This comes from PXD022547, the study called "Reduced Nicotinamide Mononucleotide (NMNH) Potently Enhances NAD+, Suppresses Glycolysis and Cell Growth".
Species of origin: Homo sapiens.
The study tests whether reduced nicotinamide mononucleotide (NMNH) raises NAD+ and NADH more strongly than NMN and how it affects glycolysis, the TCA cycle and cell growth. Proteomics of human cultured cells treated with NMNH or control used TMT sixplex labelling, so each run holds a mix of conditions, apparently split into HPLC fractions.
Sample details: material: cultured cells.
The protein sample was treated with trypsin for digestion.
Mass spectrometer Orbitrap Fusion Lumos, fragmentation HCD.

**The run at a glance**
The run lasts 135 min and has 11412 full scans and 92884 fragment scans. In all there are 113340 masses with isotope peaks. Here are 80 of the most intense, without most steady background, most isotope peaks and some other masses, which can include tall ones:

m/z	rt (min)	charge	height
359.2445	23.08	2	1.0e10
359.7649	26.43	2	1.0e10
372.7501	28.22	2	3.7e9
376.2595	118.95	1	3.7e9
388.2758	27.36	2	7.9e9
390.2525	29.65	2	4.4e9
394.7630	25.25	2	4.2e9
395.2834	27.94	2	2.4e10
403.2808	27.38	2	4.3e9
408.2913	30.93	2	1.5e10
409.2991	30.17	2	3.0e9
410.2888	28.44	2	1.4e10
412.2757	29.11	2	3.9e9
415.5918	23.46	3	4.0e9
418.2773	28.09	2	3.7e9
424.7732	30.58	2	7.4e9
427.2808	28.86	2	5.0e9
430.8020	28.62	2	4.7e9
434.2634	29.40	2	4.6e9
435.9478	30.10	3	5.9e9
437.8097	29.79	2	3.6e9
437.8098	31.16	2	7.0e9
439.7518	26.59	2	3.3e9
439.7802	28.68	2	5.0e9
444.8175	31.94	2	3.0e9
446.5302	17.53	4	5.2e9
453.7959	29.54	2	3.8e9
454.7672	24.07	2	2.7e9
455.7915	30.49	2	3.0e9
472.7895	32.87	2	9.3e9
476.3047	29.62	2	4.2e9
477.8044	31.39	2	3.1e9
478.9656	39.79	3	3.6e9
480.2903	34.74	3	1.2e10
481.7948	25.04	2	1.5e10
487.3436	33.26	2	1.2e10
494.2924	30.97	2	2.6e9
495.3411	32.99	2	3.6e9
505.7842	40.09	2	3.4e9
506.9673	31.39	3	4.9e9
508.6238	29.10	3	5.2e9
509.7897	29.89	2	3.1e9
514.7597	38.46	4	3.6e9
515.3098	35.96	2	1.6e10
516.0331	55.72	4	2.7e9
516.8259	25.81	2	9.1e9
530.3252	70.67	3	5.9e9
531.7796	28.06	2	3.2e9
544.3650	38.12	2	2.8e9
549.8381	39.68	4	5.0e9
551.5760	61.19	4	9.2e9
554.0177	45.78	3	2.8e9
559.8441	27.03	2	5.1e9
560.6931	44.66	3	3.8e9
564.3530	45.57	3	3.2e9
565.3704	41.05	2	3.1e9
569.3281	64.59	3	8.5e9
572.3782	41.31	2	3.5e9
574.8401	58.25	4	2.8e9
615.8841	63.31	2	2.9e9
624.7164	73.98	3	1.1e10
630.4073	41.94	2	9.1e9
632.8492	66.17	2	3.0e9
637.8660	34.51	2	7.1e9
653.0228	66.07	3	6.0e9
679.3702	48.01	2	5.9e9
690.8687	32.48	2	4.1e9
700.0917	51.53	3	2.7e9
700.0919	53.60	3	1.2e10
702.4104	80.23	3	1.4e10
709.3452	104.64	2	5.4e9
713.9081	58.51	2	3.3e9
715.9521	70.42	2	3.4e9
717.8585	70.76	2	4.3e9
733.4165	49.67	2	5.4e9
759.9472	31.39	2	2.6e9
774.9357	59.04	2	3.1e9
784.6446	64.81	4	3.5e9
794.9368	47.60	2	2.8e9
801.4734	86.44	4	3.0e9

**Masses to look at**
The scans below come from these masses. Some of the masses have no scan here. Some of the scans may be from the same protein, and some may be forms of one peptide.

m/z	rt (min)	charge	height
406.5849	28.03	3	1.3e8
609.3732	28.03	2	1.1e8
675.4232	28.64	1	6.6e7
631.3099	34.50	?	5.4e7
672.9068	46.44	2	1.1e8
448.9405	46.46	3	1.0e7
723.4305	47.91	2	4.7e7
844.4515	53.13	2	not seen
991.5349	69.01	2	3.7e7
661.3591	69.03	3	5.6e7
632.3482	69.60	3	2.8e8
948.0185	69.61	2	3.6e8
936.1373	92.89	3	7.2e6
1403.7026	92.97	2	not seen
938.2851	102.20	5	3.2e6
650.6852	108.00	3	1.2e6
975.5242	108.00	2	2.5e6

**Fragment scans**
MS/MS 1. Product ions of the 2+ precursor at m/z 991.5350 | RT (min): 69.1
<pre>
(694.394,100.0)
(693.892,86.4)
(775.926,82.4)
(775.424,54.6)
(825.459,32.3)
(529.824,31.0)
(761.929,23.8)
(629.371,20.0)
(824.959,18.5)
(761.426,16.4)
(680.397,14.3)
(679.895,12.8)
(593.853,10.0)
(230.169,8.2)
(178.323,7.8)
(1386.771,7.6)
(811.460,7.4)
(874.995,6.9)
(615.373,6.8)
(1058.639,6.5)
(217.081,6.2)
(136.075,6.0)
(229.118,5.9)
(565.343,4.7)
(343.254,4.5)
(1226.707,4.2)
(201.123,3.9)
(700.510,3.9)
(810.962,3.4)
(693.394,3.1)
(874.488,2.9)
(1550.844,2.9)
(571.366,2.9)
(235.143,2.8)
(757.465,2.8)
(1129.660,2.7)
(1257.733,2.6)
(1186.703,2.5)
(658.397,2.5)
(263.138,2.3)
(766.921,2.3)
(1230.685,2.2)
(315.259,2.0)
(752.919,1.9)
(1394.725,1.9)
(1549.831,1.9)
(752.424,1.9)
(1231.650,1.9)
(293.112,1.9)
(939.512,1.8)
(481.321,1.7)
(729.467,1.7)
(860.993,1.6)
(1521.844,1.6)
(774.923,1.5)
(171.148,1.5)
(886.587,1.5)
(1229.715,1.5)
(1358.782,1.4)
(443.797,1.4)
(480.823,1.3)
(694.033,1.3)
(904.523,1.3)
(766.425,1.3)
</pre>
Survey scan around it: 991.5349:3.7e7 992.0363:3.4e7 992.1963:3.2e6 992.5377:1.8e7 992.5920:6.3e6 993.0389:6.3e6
Peaks accounted for: b(9)^2 13C = 694.394, b(9)^2 = 693.892, b(10)^2 13C = 775.926, b(10)^2 = 775.424, b(11)^2 13C = 825.459, b(8)^2 = 629.371, b(11)^2 = 824.959, b(7)^2 = 593.853, tag ion = 230.169, b(9) = 1386.771, b(5) = 1058.639, y(2)-H2O = 217.081, imm(Y) = 136.075, b(1) = 343.254, b(2) = 700.510, b(12)^2 = 874.488, b(10) 13C = 1550.844, b(8) = 1257.733, b(7) = 1186.703, b(10)-H2O^2 13C = 766.921, a(1) = 315.259, b(10) = 1549.831, a(10) = 1521.844, b(3) = 886.587, a(9) = 1358.782, b(10)-H2O^2 = 766.425
Call: [+229.1629]-IK[+229.1629]WGDAGAEYVVES (high, 99%)
Protein: Glyceraldehyde-3-phosphate dehydrogenase (GAPDH, P04406)

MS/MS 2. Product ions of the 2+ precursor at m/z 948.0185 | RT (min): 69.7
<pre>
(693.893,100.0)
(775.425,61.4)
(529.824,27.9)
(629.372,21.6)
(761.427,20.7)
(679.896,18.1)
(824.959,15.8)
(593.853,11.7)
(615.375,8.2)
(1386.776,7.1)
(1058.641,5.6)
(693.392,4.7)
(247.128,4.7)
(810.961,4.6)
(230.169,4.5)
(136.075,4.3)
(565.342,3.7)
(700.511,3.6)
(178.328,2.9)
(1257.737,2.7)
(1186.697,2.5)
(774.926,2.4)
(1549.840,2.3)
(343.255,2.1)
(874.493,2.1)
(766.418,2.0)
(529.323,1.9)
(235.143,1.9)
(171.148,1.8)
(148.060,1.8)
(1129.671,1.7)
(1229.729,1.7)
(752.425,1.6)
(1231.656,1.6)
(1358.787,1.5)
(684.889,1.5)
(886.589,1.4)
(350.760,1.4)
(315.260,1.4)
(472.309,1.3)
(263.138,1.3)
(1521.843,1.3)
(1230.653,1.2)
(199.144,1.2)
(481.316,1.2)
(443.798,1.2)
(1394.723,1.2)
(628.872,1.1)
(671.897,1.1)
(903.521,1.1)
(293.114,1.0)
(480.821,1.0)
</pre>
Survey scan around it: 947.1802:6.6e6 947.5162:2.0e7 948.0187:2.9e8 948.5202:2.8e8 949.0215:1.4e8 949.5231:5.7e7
Relative to scan 1, the neutral mass is about 87.03 Da lighter. The peaks in common include that scan's b(8), b(8)^2, b(9), b(9)^2, b(10), b(10)^2, b(11)^2 and b(12)^2.
Peaks accounted for: b(9)^2 = 693.893, b(10)^2 = 775.425, b(8)^2 = 629.372, b(11)^2 = 824.959, b(7)^2 = 593.853, b(9) = 1386.776, b(5) = 1058.641, y(2) = 247.128, tag ion = 230.169, imm(Y) = 136.075, b(6)^2 = 565.342, b(2) = 700.511, b(8) = 1257.737, b(7) = 1186.697, b(10) = 1549.840, b(1) = 343.255, b(12)^2 = 874.493, b(10)-H2O^2 = 766.418, internal YV-CO = 235.143, internal VV-CO = 171.148, y(1) = 148.060, b(6) = 1129.671, a(9) = 1358.787, b(9)-H2O^2 = 684.889, b(3) = 886.589, a(1) = 315.260, internal YV = 263.138, a(10) = 1521.843, internal VV = 199.144, internal EY = 293.114
Call: [+229.1629]-IK[+229.1629]WGDAGAEYVVE (high, 99%)
Protein: Glyceraldehyde-3-phosphate dehydrogenase (GAPDH, P04406)

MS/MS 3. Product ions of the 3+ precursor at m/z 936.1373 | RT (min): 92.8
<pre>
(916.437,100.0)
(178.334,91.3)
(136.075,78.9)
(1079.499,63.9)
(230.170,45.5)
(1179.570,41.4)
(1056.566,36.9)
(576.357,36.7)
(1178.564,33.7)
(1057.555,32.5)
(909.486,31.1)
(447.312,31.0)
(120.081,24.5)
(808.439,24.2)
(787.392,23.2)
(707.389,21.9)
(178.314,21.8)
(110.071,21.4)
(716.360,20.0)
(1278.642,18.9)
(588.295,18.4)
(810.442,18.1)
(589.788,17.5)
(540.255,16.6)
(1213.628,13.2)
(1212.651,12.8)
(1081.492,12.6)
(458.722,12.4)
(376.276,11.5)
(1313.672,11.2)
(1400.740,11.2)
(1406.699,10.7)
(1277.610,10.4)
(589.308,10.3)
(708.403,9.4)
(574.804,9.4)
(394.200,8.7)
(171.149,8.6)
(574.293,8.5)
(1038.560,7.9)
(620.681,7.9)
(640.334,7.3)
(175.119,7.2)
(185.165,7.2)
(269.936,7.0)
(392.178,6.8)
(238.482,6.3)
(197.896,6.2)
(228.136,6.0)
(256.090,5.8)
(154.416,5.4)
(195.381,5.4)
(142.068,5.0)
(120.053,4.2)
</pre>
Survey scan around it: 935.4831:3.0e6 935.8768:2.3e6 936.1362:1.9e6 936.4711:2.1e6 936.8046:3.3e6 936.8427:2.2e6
Peaks accounted for: b(7) = 916.437, imm(Y) = 136.075, b(8) = 1079.499, tag ion = 230.170, b(9) 13C = 1179.570, y(7) = 1056.566, y(3) = 576.357, b(9) = 1178.564, y(6) = 909.486, y(2) = 447.312, imm(F) = 120.081, y(5) = 808.439, b(6) = 787.392, y(4) = 707.389, b(5) = 716.360, b(3) = 588.295, y(9) = 1212.651, y(10) = 1313.672, y(11) = 1400.740, b(11) = 1406.699, y(7)-H2O = 1038.560, internal EYV = 392.178
Call: [+229.1629]-WGDAGAEYVVESTGVFTTMEK[+229.1629]A (high, 99%)
Protein: Glyceraldehyde-3-phosphate dehydrogenase (GAPDH, P04406)

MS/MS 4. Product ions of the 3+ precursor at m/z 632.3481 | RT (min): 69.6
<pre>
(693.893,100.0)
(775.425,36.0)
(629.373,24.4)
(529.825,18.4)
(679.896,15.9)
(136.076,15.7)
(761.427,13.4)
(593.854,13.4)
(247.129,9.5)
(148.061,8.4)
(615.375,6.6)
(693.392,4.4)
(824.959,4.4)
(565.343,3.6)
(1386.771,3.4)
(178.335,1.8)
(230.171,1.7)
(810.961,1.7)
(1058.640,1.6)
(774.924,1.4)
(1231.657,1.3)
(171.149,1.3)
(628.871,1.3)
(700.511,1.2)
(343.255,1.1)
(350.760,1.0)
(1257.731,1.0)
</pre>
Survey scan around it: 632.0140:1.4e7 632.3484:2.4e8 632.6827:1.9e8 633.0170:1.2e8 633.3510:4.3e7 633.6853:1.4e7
Same neutral mass as scan 2, at another charge and at about the same time. Shared peaks include scan 2's b(8), b(8)^2, b(9), b(9)^2, b(10)^2, b(11)^2, y(1) and y(2).
Peaks accounted for: b(9)^2 = 693.893, b(10)^2 = 775.425, b(8)^2 = 629.373, b(5)^2 = 529.825, imm(Y) = 136.076, b(7)^2 = 593.854, y(2) = 247.129, y(1) = 148.061, b(11)^2 = 824.959, b(6)^2 = 565.343, b(9) = 1386.771, tag ion = 230.171, b(5) = 1058.640, b(2) = 700.511, b(1) = 343.255, b(2)^2 = 350.760, b(8) = 1257.731
Call: [+229.1629]-IK[+229.1629]WGDAGAEYVVE (high, 99%)
Protein: Glyceraldehyde-3-phosphate dehydrogenase (GAPDH, P04406)

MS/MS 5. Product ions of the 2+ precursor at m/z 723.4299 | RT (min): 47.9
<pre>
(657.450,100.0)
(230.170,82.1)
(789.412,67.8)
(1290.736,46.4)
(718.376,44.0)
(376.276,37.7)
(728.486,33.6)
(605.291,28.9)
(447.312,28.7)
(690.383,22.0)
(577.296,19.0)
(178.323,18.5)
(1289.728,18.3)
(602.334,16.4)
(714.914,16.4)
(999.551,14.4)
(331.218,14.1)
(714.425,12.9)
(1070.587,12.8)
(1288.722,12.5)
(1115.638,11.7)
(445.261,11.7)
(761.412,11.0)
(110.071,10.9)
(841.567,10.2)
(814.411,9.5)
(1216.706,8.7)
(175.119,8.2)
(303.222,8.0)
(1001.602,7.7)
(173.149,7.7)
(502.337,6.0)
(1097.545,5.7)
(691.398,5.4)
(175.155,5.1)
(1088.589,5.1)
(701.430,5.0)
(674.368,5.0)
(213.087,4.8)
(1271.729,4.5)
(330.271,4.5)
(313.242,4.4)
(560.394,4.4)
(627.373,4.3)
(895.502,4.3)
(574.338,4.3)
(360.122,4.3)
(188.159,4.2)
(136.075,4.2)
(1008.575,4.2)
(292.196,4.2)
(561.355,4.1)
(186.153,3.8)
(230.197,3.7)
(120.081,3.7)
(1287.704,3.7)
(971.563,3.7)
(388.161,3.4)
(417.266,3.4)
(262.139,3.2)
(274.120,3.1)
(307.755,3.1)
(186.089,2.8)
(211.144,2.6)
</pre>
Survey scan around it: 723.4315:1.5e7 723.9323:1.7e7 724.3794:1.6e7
Peaks accounted for: y(4) = 657.450, tag ion = 230.170, b(5) = 789.412, b(4) = 718.376, y(1) = 376.276, y(5) = 728.486, b(3) = 605.291, y(2) = 447.312, a(4) = 690.383, a(3) = 577.296, p-NH3^2 = 714.914, b(7) = 999.551, b(1) = 331.218, p-H2O^2 = 714.425, b(8) = 1070.587, y(8) = 1115.638, b(2) = 445.261, a(5) = 761.412, y(6) = 841.567, a(1) = 303.222, y(7) = 1001.602, y(3) = 560.394, a(2) = 417.266, internal C[+57.0215]L = 274.120, internal PL = 211.144
Call: [+229.1629]-TNC[+57.0215]LAPLAK[+229.1629] (high, 99%)
Protein: Glyceraldehyde-3-phosphate dehydrogenase (GAPDH, P04406) (or a close relative)

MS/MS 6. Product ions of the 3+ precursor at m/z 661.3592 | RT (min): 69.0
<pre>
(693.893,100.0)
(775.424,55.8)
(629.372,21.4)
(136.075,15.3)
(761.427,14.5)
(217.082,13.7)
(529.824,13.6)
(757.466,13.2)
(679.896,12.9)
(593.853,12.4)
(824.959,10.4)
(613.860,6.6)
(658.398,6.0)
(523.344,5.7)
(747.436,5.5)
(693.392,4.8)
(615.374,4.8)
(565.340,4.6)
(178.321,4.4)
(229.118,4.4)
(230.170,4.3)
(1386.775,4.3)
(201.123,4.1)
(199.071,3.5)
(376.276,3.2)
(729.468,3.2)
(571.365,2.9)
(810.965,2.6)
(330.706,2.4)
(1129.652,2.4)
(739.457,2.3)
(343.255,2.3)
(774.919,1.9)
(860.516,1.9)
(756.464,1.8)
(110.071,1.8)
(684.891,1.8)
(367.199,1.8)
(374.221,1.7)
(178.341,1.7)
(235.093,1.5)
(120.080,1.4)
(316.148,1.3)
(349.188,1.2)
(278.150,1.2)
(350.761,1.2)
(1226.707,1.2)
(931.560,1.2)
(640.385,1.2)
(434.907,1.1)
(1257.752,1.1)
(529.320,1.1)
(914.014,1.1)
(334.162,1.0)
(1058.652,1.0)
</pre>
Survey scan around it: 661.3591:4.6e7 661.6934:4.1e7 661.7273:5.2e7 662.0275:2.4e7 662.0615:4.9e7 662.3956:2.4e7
The same neutral mass as scan 1, at another charge and at about the same time. Shared peaks include scan 1's b(1), b(5), b(7)^2, b(8)^2, b(9), b(9)^2, b(10)^2 and b(11)^2.
Peaks accounted for: b(9)^2 = 693.893, b(10)^2 = 775.424, b(8)^2 = 629.372, imm(Y) = 136.075, y(2)-H2O = 217.082, b(5)^2 = 529.824, b(7)^2 = 593.853, b(11)^2 = 824.959, b(6)^2 = 565.340, internal VE = 229.118, tag ion = 230.170, b(9) = 1386.775, internal VE-CO = 201.123, b(1) = 343.255, b(9)-H2O^2 = 684.891, y(2) = 235.093, y(3)-H2O = 316.148, b(2)^2 = 350.761, y(3) = 334.162, b(5) = 1058.652
Call: [+229.1629]-IK[+229.1629]WGDAGAEYVVES (high, 99%)
Protein: Glyceraldehyde-3-phosphate dehydrogenase (GAPDH, P04406)

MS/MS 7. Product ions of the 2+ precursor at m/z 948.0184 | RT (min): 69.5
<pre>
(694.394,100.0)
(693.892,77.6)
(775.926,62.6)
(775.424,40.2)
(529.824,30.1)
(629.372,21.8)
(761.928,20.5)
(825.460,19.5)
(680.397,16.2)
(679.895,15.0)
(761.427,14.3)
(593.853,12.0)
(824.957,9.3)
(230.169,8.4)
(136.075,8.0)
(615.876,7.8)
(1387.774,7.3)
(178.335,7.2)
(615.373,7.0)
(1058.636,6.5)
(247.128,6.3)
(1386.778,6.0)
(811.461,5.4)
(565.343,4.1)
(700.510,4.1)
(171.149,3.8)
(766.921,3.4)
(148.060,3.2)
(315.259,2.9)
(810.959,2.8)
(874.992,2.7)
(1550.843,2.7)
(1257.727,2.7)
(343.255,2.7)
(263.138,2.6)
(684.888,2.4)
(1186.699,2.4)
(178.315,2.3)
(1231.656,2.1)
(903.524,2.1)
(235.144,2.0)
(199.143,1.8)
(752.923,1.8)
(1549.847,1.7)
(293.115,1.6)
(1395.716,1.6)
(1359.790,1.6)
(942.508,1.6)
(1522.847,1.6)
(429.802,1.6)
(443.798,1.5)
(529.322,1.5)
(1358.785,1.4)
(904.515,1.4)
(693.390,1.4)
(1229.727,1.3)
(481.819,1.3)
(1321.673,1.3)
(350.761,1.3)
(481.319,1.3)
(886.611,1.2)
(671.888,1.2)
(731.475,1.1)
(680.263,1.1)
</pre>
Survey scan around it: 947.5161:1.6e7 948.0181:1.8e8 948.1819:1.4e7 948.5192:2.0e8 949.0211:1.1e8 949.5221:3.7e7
The same precursor as scan 2 and at about the same time. Recurring here: that scan's b(8)^2, b(9), b(9)^2, b(10), b(10)^2, b(11)^2, y(1) and y(2).
Peaks accounted for: b(9)^2 13C = 694.394, b(9)^2 = 693.892, b(10)^2 13C = 775.926, b(10)^2 = 775.424, b(8)^2 = 629.372, b(7)^2 = 593.853, b(11)^2 = 824.957, tag ion = 230.169, imm(Y) = 136.075, b(9) 13C = 1387.774, b(5) = 1058.636, y(2) = 247.128, b(9) = 1386.778, b(6)^2 = 565.343, b(2) = 700.510, y(1) = 148.060, a(1) = 315.259, b(10) 13C = 1550.843, b(8) = 1257.727, b(1) = 343.255, b(9)-H2O^2 = 684.888, b(7) = 1186.699, b(10) = 1549.847, a(9) 13C = 1359.790, a(9) = 1358.785
Call: [+229.1629]-IK[+229.1629]WGDAGAEYVVE (high, 99%)
Protein: Glyceraldehyde-3-phosphate dehydrogenase (GAPDH, P04406)

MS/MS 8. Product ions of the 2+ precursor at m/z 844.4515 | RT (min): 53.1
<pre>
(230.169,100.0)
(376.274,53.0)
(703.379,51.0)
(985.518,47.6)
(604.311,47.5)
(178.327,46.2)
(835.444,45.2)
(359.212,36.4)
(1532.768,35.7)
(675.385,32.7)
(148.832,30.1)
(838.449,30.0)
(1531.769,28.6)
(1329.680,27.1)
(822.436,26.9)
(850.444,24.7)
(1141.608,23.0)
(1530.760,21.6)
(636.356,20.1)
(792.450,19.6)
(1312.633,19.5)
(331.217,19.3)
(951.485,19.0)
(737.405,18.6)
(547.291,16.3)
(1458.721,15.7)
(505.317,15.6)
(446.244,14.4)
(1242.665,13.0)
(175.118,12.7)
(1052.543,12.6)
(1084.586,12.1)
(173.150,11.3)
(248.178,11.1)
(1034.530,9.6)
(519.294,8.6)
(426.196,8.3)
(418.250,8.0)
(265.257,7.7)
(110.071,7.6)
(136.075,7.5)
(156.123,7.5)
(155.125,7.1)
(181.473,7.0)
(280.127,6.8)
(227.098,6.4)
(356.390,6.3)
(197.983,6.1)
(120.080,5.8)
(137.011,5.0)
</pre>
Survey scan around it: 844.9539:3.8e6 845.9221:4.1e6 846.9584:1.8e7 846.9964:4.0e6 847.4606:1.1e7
Peaks accounted for: tag ion = 230.169, y(1) = 376.274, b(5) = 703.379, y(6) = 985.518, b(4) = 604.311, p-H2O^2 = 835.444, b(1) = 359.212, a(5) = 675.385, y(5) = 838.449, y(10) = 1329.680, b(6) = 850.444, y(8) = 1141.608, y(3) = 636.356, b(10) = 1312.633, a(1) = 331.217, y(4) = 737.405, b(3) = 547.291, y(2) = 505.317, b(2) = 446.244, y(9) = 1242.665, b(8) = 1052.543, y(7) = 1084.586, b(8)-H2O = 1034.530, a(3) = 519.294, a(2) = 418.250, imm(F) = 120.080
Call: [+229.1629]-ESTGVFTTMEK[+229.1629] (high, 99%)
Protein: Glyceraldehyde-3-phosphate dehydrogenase (GAPDH, P04406)

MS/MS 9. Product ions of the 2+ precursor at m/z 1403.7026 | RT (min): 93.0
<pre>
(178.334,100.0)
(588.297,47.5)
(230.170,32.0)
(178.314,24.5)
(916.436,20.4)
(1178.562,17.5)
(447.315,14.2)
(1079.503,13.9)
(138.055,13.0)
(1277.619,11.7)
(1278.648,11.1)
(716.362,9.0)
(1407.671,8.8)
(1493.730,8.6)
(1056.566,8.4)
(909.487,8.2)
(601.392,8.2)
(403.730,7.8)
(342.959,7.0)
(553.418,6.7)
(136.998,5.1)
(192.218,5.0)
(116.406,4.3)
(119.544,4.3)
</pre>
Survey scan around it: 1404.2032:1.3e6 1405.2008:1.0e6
The same neutral mass as scan 3, in a different charge state and at about the same time. Recurring here: scan 3's b(3), b(5), b(7), b(8), b(9), y(2), y(6) and y(7).
Peaks accounted for: b(3) = 588.297, tag ion = 230.170, b(7) = 916.436, b(9) = 1178.562, y(2) = 447.315, b(8) = 1079.503, b(10) = 1277.619, b(5) = 716.362, b(12) = 1493.730, y(7) = 1056.566, y(6) = 909.487
Call: [+229.1629]-WGDAGAEYVVESTGVFTTMEK[+229.1629]A (fairly high, 90%)
Protein: Glyceraldehyde-3-phosphate dehydrogenase (GAPDH, P04406)

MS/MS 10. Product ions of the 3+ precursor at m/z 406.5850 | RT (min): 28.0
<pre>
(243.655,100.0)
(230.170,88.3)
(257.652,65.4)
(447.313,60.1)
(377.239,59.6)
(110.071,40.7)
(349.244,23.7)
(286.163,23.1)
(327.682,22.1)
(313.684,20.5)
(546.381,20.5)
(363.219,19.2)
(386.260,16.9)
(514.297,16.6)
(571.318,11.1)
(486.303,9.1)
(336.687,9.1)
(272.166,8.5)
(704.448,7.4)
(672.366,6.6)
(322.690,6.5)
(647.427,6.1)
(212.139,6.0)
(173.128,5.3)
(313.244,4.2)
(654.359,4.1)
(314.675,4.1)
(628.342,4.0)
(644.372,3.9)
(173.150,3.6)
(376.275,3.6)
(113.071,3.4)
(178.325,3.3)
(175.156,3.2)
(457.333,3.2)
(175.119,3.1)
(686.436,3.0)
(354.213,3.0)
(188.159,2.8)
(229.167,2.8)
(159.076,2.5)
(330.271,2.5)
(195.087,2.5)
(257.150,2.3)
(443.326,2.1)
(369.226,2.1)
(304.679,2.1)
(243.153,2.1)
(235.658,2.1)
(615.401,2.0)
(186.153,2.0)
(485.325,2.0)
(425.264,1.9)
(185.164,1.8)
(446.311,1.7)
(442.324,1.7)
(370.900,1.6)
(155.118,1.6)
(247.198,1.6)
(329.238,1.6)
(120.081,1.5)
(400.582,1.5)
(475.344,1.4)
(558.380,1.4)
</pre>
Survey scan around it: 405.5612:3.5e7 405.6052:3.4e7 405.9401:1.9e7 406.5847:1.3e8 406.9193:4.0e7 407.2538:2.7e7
Peaks accounted for: tag ion = 230.170, b(2)^2 = 257.652, y(2) = 447.313, b(1) = 377.239, imm(H) = 110.071, a(1) = 349.244, b(3)^2 = 286.163, b(4)-H2O^2 = 327.682, y(3) = 546.381, b(2) = 514.297, b(3) = 571.318, a(2) = 486.303, b(4)^2 = 336.687, y(5) = 704.448, b(4) = 672.366, y(4) = 647.427, b(4)-H2O = 654.359, a(4) = 644.372, internal VK[+229.1629] = 457.333, y(5)-H2O = 686.436, internal GT = 159.076, internal HG = 195.087, internal GTVK[+229.1629] = 615.401, imm(F) = 120.081, p-H2O^3 = 400.582, internal TVK[+229.1629] = 558.380
Call: [+229.1629]-FHGTVK[+229.1629]A (fairly high, 95%)
Protein: Glyceraldehyde-3-phosphate dehydrogenase (GAPDH, P04406)

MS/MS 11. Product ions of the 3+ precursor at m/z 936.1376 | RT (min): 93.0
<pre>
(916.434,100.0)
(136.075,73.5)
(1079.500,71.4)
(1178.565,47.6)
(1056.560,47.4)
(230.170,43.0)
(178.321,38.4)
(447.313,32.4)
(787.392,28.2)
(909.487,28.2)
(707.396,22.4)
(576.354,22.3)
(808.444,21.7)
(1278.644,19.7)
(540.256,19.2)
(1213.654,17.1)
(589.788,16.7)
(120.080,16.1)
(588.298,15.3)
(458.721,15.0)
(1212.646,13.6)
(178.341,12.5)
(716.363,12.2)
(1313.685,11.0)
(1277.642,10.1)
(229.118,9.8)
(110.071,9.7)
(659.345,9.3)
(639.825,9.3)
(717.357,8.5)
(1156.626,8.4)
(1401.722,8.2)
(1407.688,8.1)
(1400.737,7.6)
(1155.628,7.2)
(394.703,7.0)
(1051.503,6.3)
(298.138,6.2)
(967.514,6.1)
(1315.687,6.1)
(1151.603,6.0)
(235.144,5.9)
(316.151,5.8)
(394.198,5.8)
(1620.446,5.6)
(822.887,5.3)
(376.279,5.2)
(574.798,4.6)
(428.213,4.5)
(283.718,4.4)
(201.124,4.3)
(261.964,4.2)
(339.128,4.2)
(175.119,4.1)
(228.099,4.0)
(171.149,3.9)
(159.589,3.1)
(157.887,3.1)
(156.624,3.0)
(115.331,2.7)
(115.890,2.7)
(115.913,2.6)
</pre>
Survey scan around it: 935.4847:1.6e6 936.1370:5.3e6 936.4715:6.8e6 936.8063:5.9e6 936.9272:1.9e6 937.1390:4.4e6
The same neutral mass as scan 9, in a different charge state and at about the same time. Recurring here: scan 9's b(5), b(7), b(8), b(9), b(10), y(2), y(6) and y(7).
Peaks accounted for: b(7) = 916.434, imm(Y) = 136.075, b(8) = 1079.500, b(9) = 1178.565, y(7) = 1056.560, tag ion = 230.170, y(2) = 447.313, b(6) = 787.392, y(6) = 909.487, y(4) = 707.396, y(3) = 576.354, y(5) = 808.444, y(9) 13C = 1213.654, imm(F) = 120.080, b(3) = 588.298, y(9) = 1212.646, b(5) = 716.363, y(10) = 1313.685, b(10) = 1277.642, internal VE = 229.118, b(4) = 659.345, y(8) 13C = 1156.626, y(11) = 1400.737, y(8) = 1155.628, a(8) = 1051.503, internal VES-H2O = 298.138, internal VES = 316.151, internal VE-CO = 201.124
Call: [+229.1629]-WGDAGAEYVVESTGVFTTMEK[+229.1629]A (high, 99%)
Protein: Glyceraldehyde-3-phosphate dehydrogenase (GAPDH, P04406)

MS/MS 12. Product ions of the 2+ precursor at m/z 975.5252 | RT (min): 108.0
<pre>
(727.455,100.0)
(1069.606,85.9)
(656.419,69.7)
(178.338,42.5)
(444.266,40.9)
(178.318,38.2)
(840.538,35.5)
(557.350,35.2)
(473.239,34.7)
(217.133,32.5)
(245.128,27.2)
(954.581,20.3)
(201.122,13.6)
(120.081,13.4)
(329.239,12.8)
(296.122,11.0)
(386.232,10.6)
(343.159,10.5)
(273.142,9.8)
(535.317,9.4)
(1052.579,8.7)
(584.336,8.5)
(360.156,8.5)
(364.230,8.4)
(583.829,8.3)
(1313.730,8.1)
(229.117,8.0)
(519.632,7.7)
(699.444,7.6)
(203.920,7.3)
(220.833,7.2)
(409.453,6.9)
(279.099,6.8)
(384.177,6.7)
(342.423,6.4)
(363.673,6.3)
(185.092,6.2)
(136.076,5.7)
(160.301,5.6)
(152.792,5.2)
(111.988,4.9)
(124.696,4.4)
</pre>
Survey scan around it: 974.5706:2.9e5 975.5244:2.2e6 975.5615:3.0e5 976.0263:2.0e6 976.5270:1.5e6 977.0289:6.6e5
Peaks accounted for: b(5) = 727.455, b(8) = 1069.606, b(4) = 656.419, b(2) = 444.266, b(6) = 840.538, b(3) = 557.350, internal DPFI = 473.239, internal PF-CO = 217.133, internal PF = 245.128, b(7) = 954.581, internal DI-CO = 201.122, imm(F) = 120.081, b(1) = 329.239, y(2) = 296.122, internal IND = 343.159, b(8)-NH3 = 1052.579, internal DPF = 360.156, b(10) = 1313.730, internal DI = 229.117, y(2)-NH3 = 279.099, imm(Y) = 136.076
Call: [+229.1629]-VDIVAINDPFIDLNY (high, 99%)
Protein: Glyceraldehyde-3-phosphate dehydrogenase (GAPDH, P04406)

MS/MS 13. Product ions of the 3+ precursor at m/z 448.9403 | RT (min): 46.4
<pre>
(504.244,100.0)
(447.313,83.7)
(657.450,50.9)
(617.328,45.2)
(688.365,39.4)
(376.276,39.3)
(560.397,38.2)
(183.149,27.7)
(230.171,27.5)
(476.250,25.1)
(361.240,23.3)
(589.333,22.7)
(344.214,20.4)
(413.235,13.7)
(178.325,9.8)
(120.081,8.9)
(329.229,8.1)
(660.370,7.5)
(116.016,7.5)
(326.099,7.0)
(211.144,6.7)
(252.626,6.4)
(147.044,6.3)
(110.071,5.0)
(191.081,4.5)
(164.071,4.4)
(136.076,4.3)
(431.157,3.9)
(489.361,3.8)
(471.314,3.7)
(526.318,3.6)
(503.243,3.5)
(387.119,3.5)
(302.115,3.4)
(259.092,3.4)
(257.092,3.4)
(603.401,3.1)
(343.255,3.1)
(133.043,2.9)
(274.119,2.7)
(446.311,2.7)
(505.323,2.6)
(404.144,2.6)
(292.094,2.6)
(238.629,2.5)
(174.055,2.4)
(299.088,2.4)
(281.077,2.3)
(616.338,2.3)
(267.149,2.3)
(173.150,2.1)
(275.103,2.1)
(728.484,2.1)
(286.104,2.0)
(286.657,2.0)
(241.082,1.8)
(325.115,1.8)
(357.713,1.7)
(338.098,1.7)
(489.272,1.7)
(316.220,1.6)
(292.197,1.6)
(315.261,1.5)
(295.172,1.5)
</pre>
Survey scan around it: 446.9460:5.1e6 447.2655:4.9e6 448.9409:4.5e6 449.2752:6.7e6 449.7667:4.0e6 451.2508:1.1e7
Compared with scan 5, this peptide measures about 101.05 Da lighter. Recurring here: that scan's y(1), y(2), y(3), y(4) and y(5). Shifted by that mass: scan 5's b(2) to 344.214 (b(1) here), b(3) to 504.244 (b(2) here), b(4) to 617.328 (b(3) here), b(5) to 688.365 (b(4) here).
Peaks accounted for: b(2) = 504.244, y(2) = 447.313, y(4) = 657.450, b(3) = 617.328, b(4) = 688.365, y(1) = 376.276, y(3) = 560.397, internal PL-CO = 183.149, tag ion = 230.171, a(2) = 476.250, a(3) = 589.333, b(1) = 344.214, y(4)^2 = 329.229, a(4) = 660.370, internal PL = 211.144, imm(C(cam)) = 133.043, y(5) = 728.484, a(1) = 316.220
Call: [+229.1629]-NC[+57.0215]LAPLAK[+229.1629] (high, 99%)
Protein: Glyceraldehyde-3-phosphate dehydrogenase (GAPDH, P04406) (or a close relative)

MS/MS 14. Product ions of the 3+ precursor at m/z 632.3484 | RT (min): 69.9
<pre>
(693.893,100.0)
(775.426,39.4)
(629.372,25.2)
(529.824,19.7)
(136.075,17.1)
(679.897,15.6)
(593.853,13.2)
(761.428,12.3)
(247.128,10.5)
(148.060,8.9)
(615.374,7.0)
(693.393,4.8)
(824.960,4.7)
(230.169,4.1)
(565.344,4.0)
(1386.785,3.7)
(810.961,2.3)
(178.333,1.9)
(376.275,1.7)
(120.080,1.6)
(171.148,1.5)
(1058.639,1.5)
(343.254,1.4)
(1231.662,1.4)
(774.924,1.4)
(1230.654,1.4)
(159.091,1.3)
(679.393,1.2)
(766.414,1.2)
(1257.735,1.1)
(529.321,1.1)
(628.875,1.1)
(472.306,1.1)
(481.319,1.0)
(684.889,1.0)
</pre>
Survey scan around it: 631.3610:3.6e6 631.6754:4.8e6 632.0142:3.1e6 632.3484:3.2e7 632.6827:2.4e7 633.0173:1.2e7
Same precursor as scan 4 and at about the same time. The peaks in common include scan 4's b(8), b(8)^2, b(9), b(9)^2, b(10)^2, b(11)^2, y(1) and y(2).
Peaks accounted for: b(9)^2 = 693.893, b(10)^2 = 775.426, b(8)^2 = 629.372, b(5)^2 = 529.824, imm(Y) = 136.075, b(7)^2 = 593.853, y(2) = 247.128, y(1) = 148.060, b(11)^2 = 824.960, tag ion = 230.169, b(6)^2 = 565.344, b(9) = 1386.785, b(5) = 1058.639, b(1) = 343.254, imm(W) = 159.091, b(10)-H2O^2 = 766.414, b(8) = 1257.735, b(4)^2 = 472.306, b(9)-H2O^2 = 684.889
Call: [+229.1629]-IK[+229.1629]WGDAGAEYVVE (high, 99%)
Protein: Glyceraldehyde-3-phosphate dehydrogenase (GAPDH, P04406)

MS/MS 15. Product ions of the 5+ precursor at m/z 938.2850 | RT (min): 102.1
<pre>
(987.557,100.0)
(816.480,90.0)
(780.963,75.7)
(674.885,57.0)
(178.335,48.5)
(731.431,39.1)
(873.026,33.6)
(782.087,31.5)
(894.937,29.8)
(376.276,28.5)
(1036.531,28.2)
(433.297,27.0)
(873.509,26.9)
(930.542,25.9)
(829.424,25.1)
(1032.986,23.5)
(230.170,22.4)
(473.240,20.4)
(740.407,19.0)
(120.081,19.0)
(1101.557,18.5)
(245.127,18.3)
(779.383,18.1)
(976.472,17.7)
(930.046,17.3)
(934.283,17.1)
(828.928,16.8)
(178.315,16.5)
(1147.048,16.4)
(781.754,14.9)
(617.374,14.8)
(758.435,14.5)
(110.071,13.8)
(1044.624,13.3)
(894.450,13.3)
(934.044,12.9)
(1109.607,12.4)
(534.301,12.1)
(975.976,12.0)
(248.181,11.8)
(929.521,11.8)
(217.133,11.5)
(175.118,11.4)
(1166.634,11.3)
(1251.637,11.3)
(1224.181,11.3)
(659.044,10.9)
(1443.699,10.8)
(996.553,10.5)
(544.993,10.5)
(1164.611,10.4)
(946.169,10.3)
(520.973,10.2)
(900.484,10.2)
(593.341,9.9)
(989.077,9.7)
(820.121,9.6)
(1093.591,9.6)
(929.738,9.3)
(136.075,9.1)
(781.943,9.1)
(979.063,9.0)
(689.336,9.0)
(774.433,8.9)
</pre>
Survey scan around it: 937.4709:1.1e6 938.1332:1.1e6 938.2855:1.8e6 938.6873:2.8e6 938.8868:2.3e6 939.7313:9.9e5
Peaks accounted for: b(15)^2 = 987.557, b(12)^2 = 816.480, b(11)^2 = 780.963, b(9)^2 = 674.885, b(10)^2 = 731.431, b(13)^2 = 873.026, y(1) = 376.276, y(7) = 1036.531, y(2) = 433.297, b(14)^2 13C = 930.542, tag ion = 230.170, internal DPFI = 473.240, imm(F) = 120.081, internal PF = 245.127, b(14)^2 = 930.046, b(8)^2 = 617.374, y(5) = 758.435, imm(H) = 110.071, b(17)^2 = 1109.607, internal PF-CO = 217.133, imm(Y) = 136.075
Call: [+229.1629]-AAFNSGK[+229.1629]VDIVAINDPFIDLNYMVYM[+15.9949]FQYDSTHGK[+229.1629] (low, 55%); else [+229.1629]-AAFNSGK[+229.1629]VDIVAINDPFIDLNYM[+15.9949]VYMFQYDSTHGK[+229.1629] (very low, 30%)
The site of the modification is ambiguous.
Protein: Glyceraldehyde-3-phosphate dehydrogenase (GAPDH, P04406)

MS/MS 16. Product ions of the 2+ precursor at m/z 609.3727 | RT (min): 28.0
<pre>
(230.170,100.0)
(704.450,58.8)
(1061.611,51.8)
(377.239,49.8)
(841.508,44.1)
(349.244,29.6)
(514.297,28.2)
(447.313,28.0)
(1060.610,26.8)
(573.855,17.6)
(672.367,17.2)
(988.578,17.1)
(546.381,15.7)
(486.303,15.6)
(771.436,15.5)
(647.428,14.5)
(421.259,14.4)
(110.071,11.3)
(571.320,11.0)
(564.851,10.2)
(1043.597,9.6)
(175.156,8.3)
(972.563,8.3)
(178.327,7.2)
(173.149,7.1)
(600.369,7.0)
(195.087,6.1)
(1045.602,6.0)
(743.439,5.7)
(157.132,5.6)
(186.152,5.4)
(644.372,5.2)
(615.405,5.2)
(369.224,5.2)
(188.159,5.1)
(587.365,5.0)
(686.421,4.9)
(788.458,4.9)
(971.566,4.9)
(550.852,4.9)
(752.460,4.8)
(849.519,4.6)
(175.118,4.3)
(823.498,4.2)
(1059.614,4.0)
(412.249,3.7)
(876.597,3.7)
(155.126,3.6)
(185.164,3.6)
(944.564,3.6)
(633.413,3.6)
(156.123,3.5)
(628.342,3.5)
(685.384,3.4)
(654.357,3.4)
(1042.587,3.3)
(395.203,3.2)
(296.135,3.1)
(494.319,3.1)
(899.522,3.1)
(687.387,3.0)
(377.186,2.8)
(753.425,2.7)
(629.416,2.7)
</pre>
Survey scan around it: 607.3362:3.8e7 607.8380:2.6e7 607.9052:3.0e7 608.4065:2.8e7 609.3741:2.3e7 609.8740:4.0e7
Same neutral mass as scan 10, at another charge and at about the same time. Recurring here: scan 10's b(1), b(2), b(3), b(4), y(2), y(3), y(4) and y(5).
Peaks accounted for: tag ion = 230.170, y(5) = 704.450, b(1) = 377.239, y(6) = 841.508, a(1) = 349.244, b(2) = 514.297, y(2) = 447.313, b(4) = 672.367, y(3) = 546.381, a(2) = 486.303, b(5) = 771.436, y(4) = 647.428, y(6)^2 = 421.259, imm(H) = 110.071, b(3) = 571.320, b(6)^2 = 564.851, p-H2O^2 = 600.369, internal HG = 195.087, a(5) = 743.439, a(4) = 644.372, internal GTVK[+229.1629] = 615.405, y(6)-H2O = 823.498, y(6)-H2O^2 = 412.249, b(4)-H2O = 654.357, internal HGTV = 395.203, internal HGT = 296.135, b(5)-H2O = 753.425, y(4)-H2O = 629.416
Call: [+229.1629]-FHGTVK[+229.1629]A (high, 99%)
Protein: Glyceraldehyde-3-phosphate dehydrogenase (GAPDH, P04406)

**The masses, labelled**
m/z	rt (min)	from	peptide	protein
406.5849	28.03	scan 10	[+229.1629]-FHGTVK[+229.1629]A	GAPDH
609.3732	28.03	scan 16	[+229.1629]-FHGTVK[+229.1629]A	GAPDH
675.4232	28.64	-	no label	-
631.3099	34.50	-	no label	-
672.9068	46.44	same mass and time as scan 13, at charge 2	[+229.1629]-NC[+57.0215]LAPLAK[+229.1629]	GAPDH (or a close relative)
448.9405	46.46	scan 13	[+229.1629]-NC[+57.0215]LAPLAK[+229.1629]	GAPDH (or a close relative)
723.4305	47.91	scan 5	[+229.1629]-TNC[+57.0215]LAPLAK[+229.1629]	GAPDH (or a close relative)
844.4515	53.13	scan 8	[+229.1629]-ESTGVFTTMEK[+229.1629]	GAPDH
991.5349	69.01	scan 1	[+229.1629]-IK[+229.1629]WGDAGAEYVVES	GAPDH
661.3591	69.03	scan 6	[+229.1629]-IK[+229.1629]WGDAGAEYVVES	GAPDH
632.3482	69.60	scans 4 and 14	[+229.1629]-IK[+229.1629]WGDAGAEYVVE	GAPDH
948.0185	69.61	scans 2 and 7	[+229.1629]-IK[+229.1629]WGDAGAEYVVE	GAPDH
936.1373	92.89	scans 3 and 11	[+229.1629]-WGDAGAEYVVESTGVFTTMEK[+229.1629]A	GAPDH
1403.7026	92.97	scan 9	[+229.1629]-WGDAGAEYVVESTGVFTTMEK[+229.1629]A	GAPDH
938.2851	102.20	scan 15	[+229.1629]-AAFNSGK[+229.1629]VDIVAINDPFIDLNYMVYM[+15.9949]FQYDSTHGK[+229.1629] (site uncertain)	GAPDH
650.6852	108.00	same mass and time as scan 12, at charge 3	[+229.1629]-VDIVAINDPFIDLNY	GAPDH
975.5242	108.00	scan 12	[+229.1629]-VDIVAINDPFIDLNY	GAPDH

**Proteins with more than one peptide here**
- Scans 1, 2, 3, 4, 5, 6, 7, 8, 9, 10, 11, 12, 13, 14, 15 and 16: 9 peptides of Glyceraldehyde-3-phosphate dehydrogenase (GAPDH, P04406). These scans cover residues 21-62, 85-108 and 154-162 of its 335 residues. 2 of the peptides could also come from a close relative.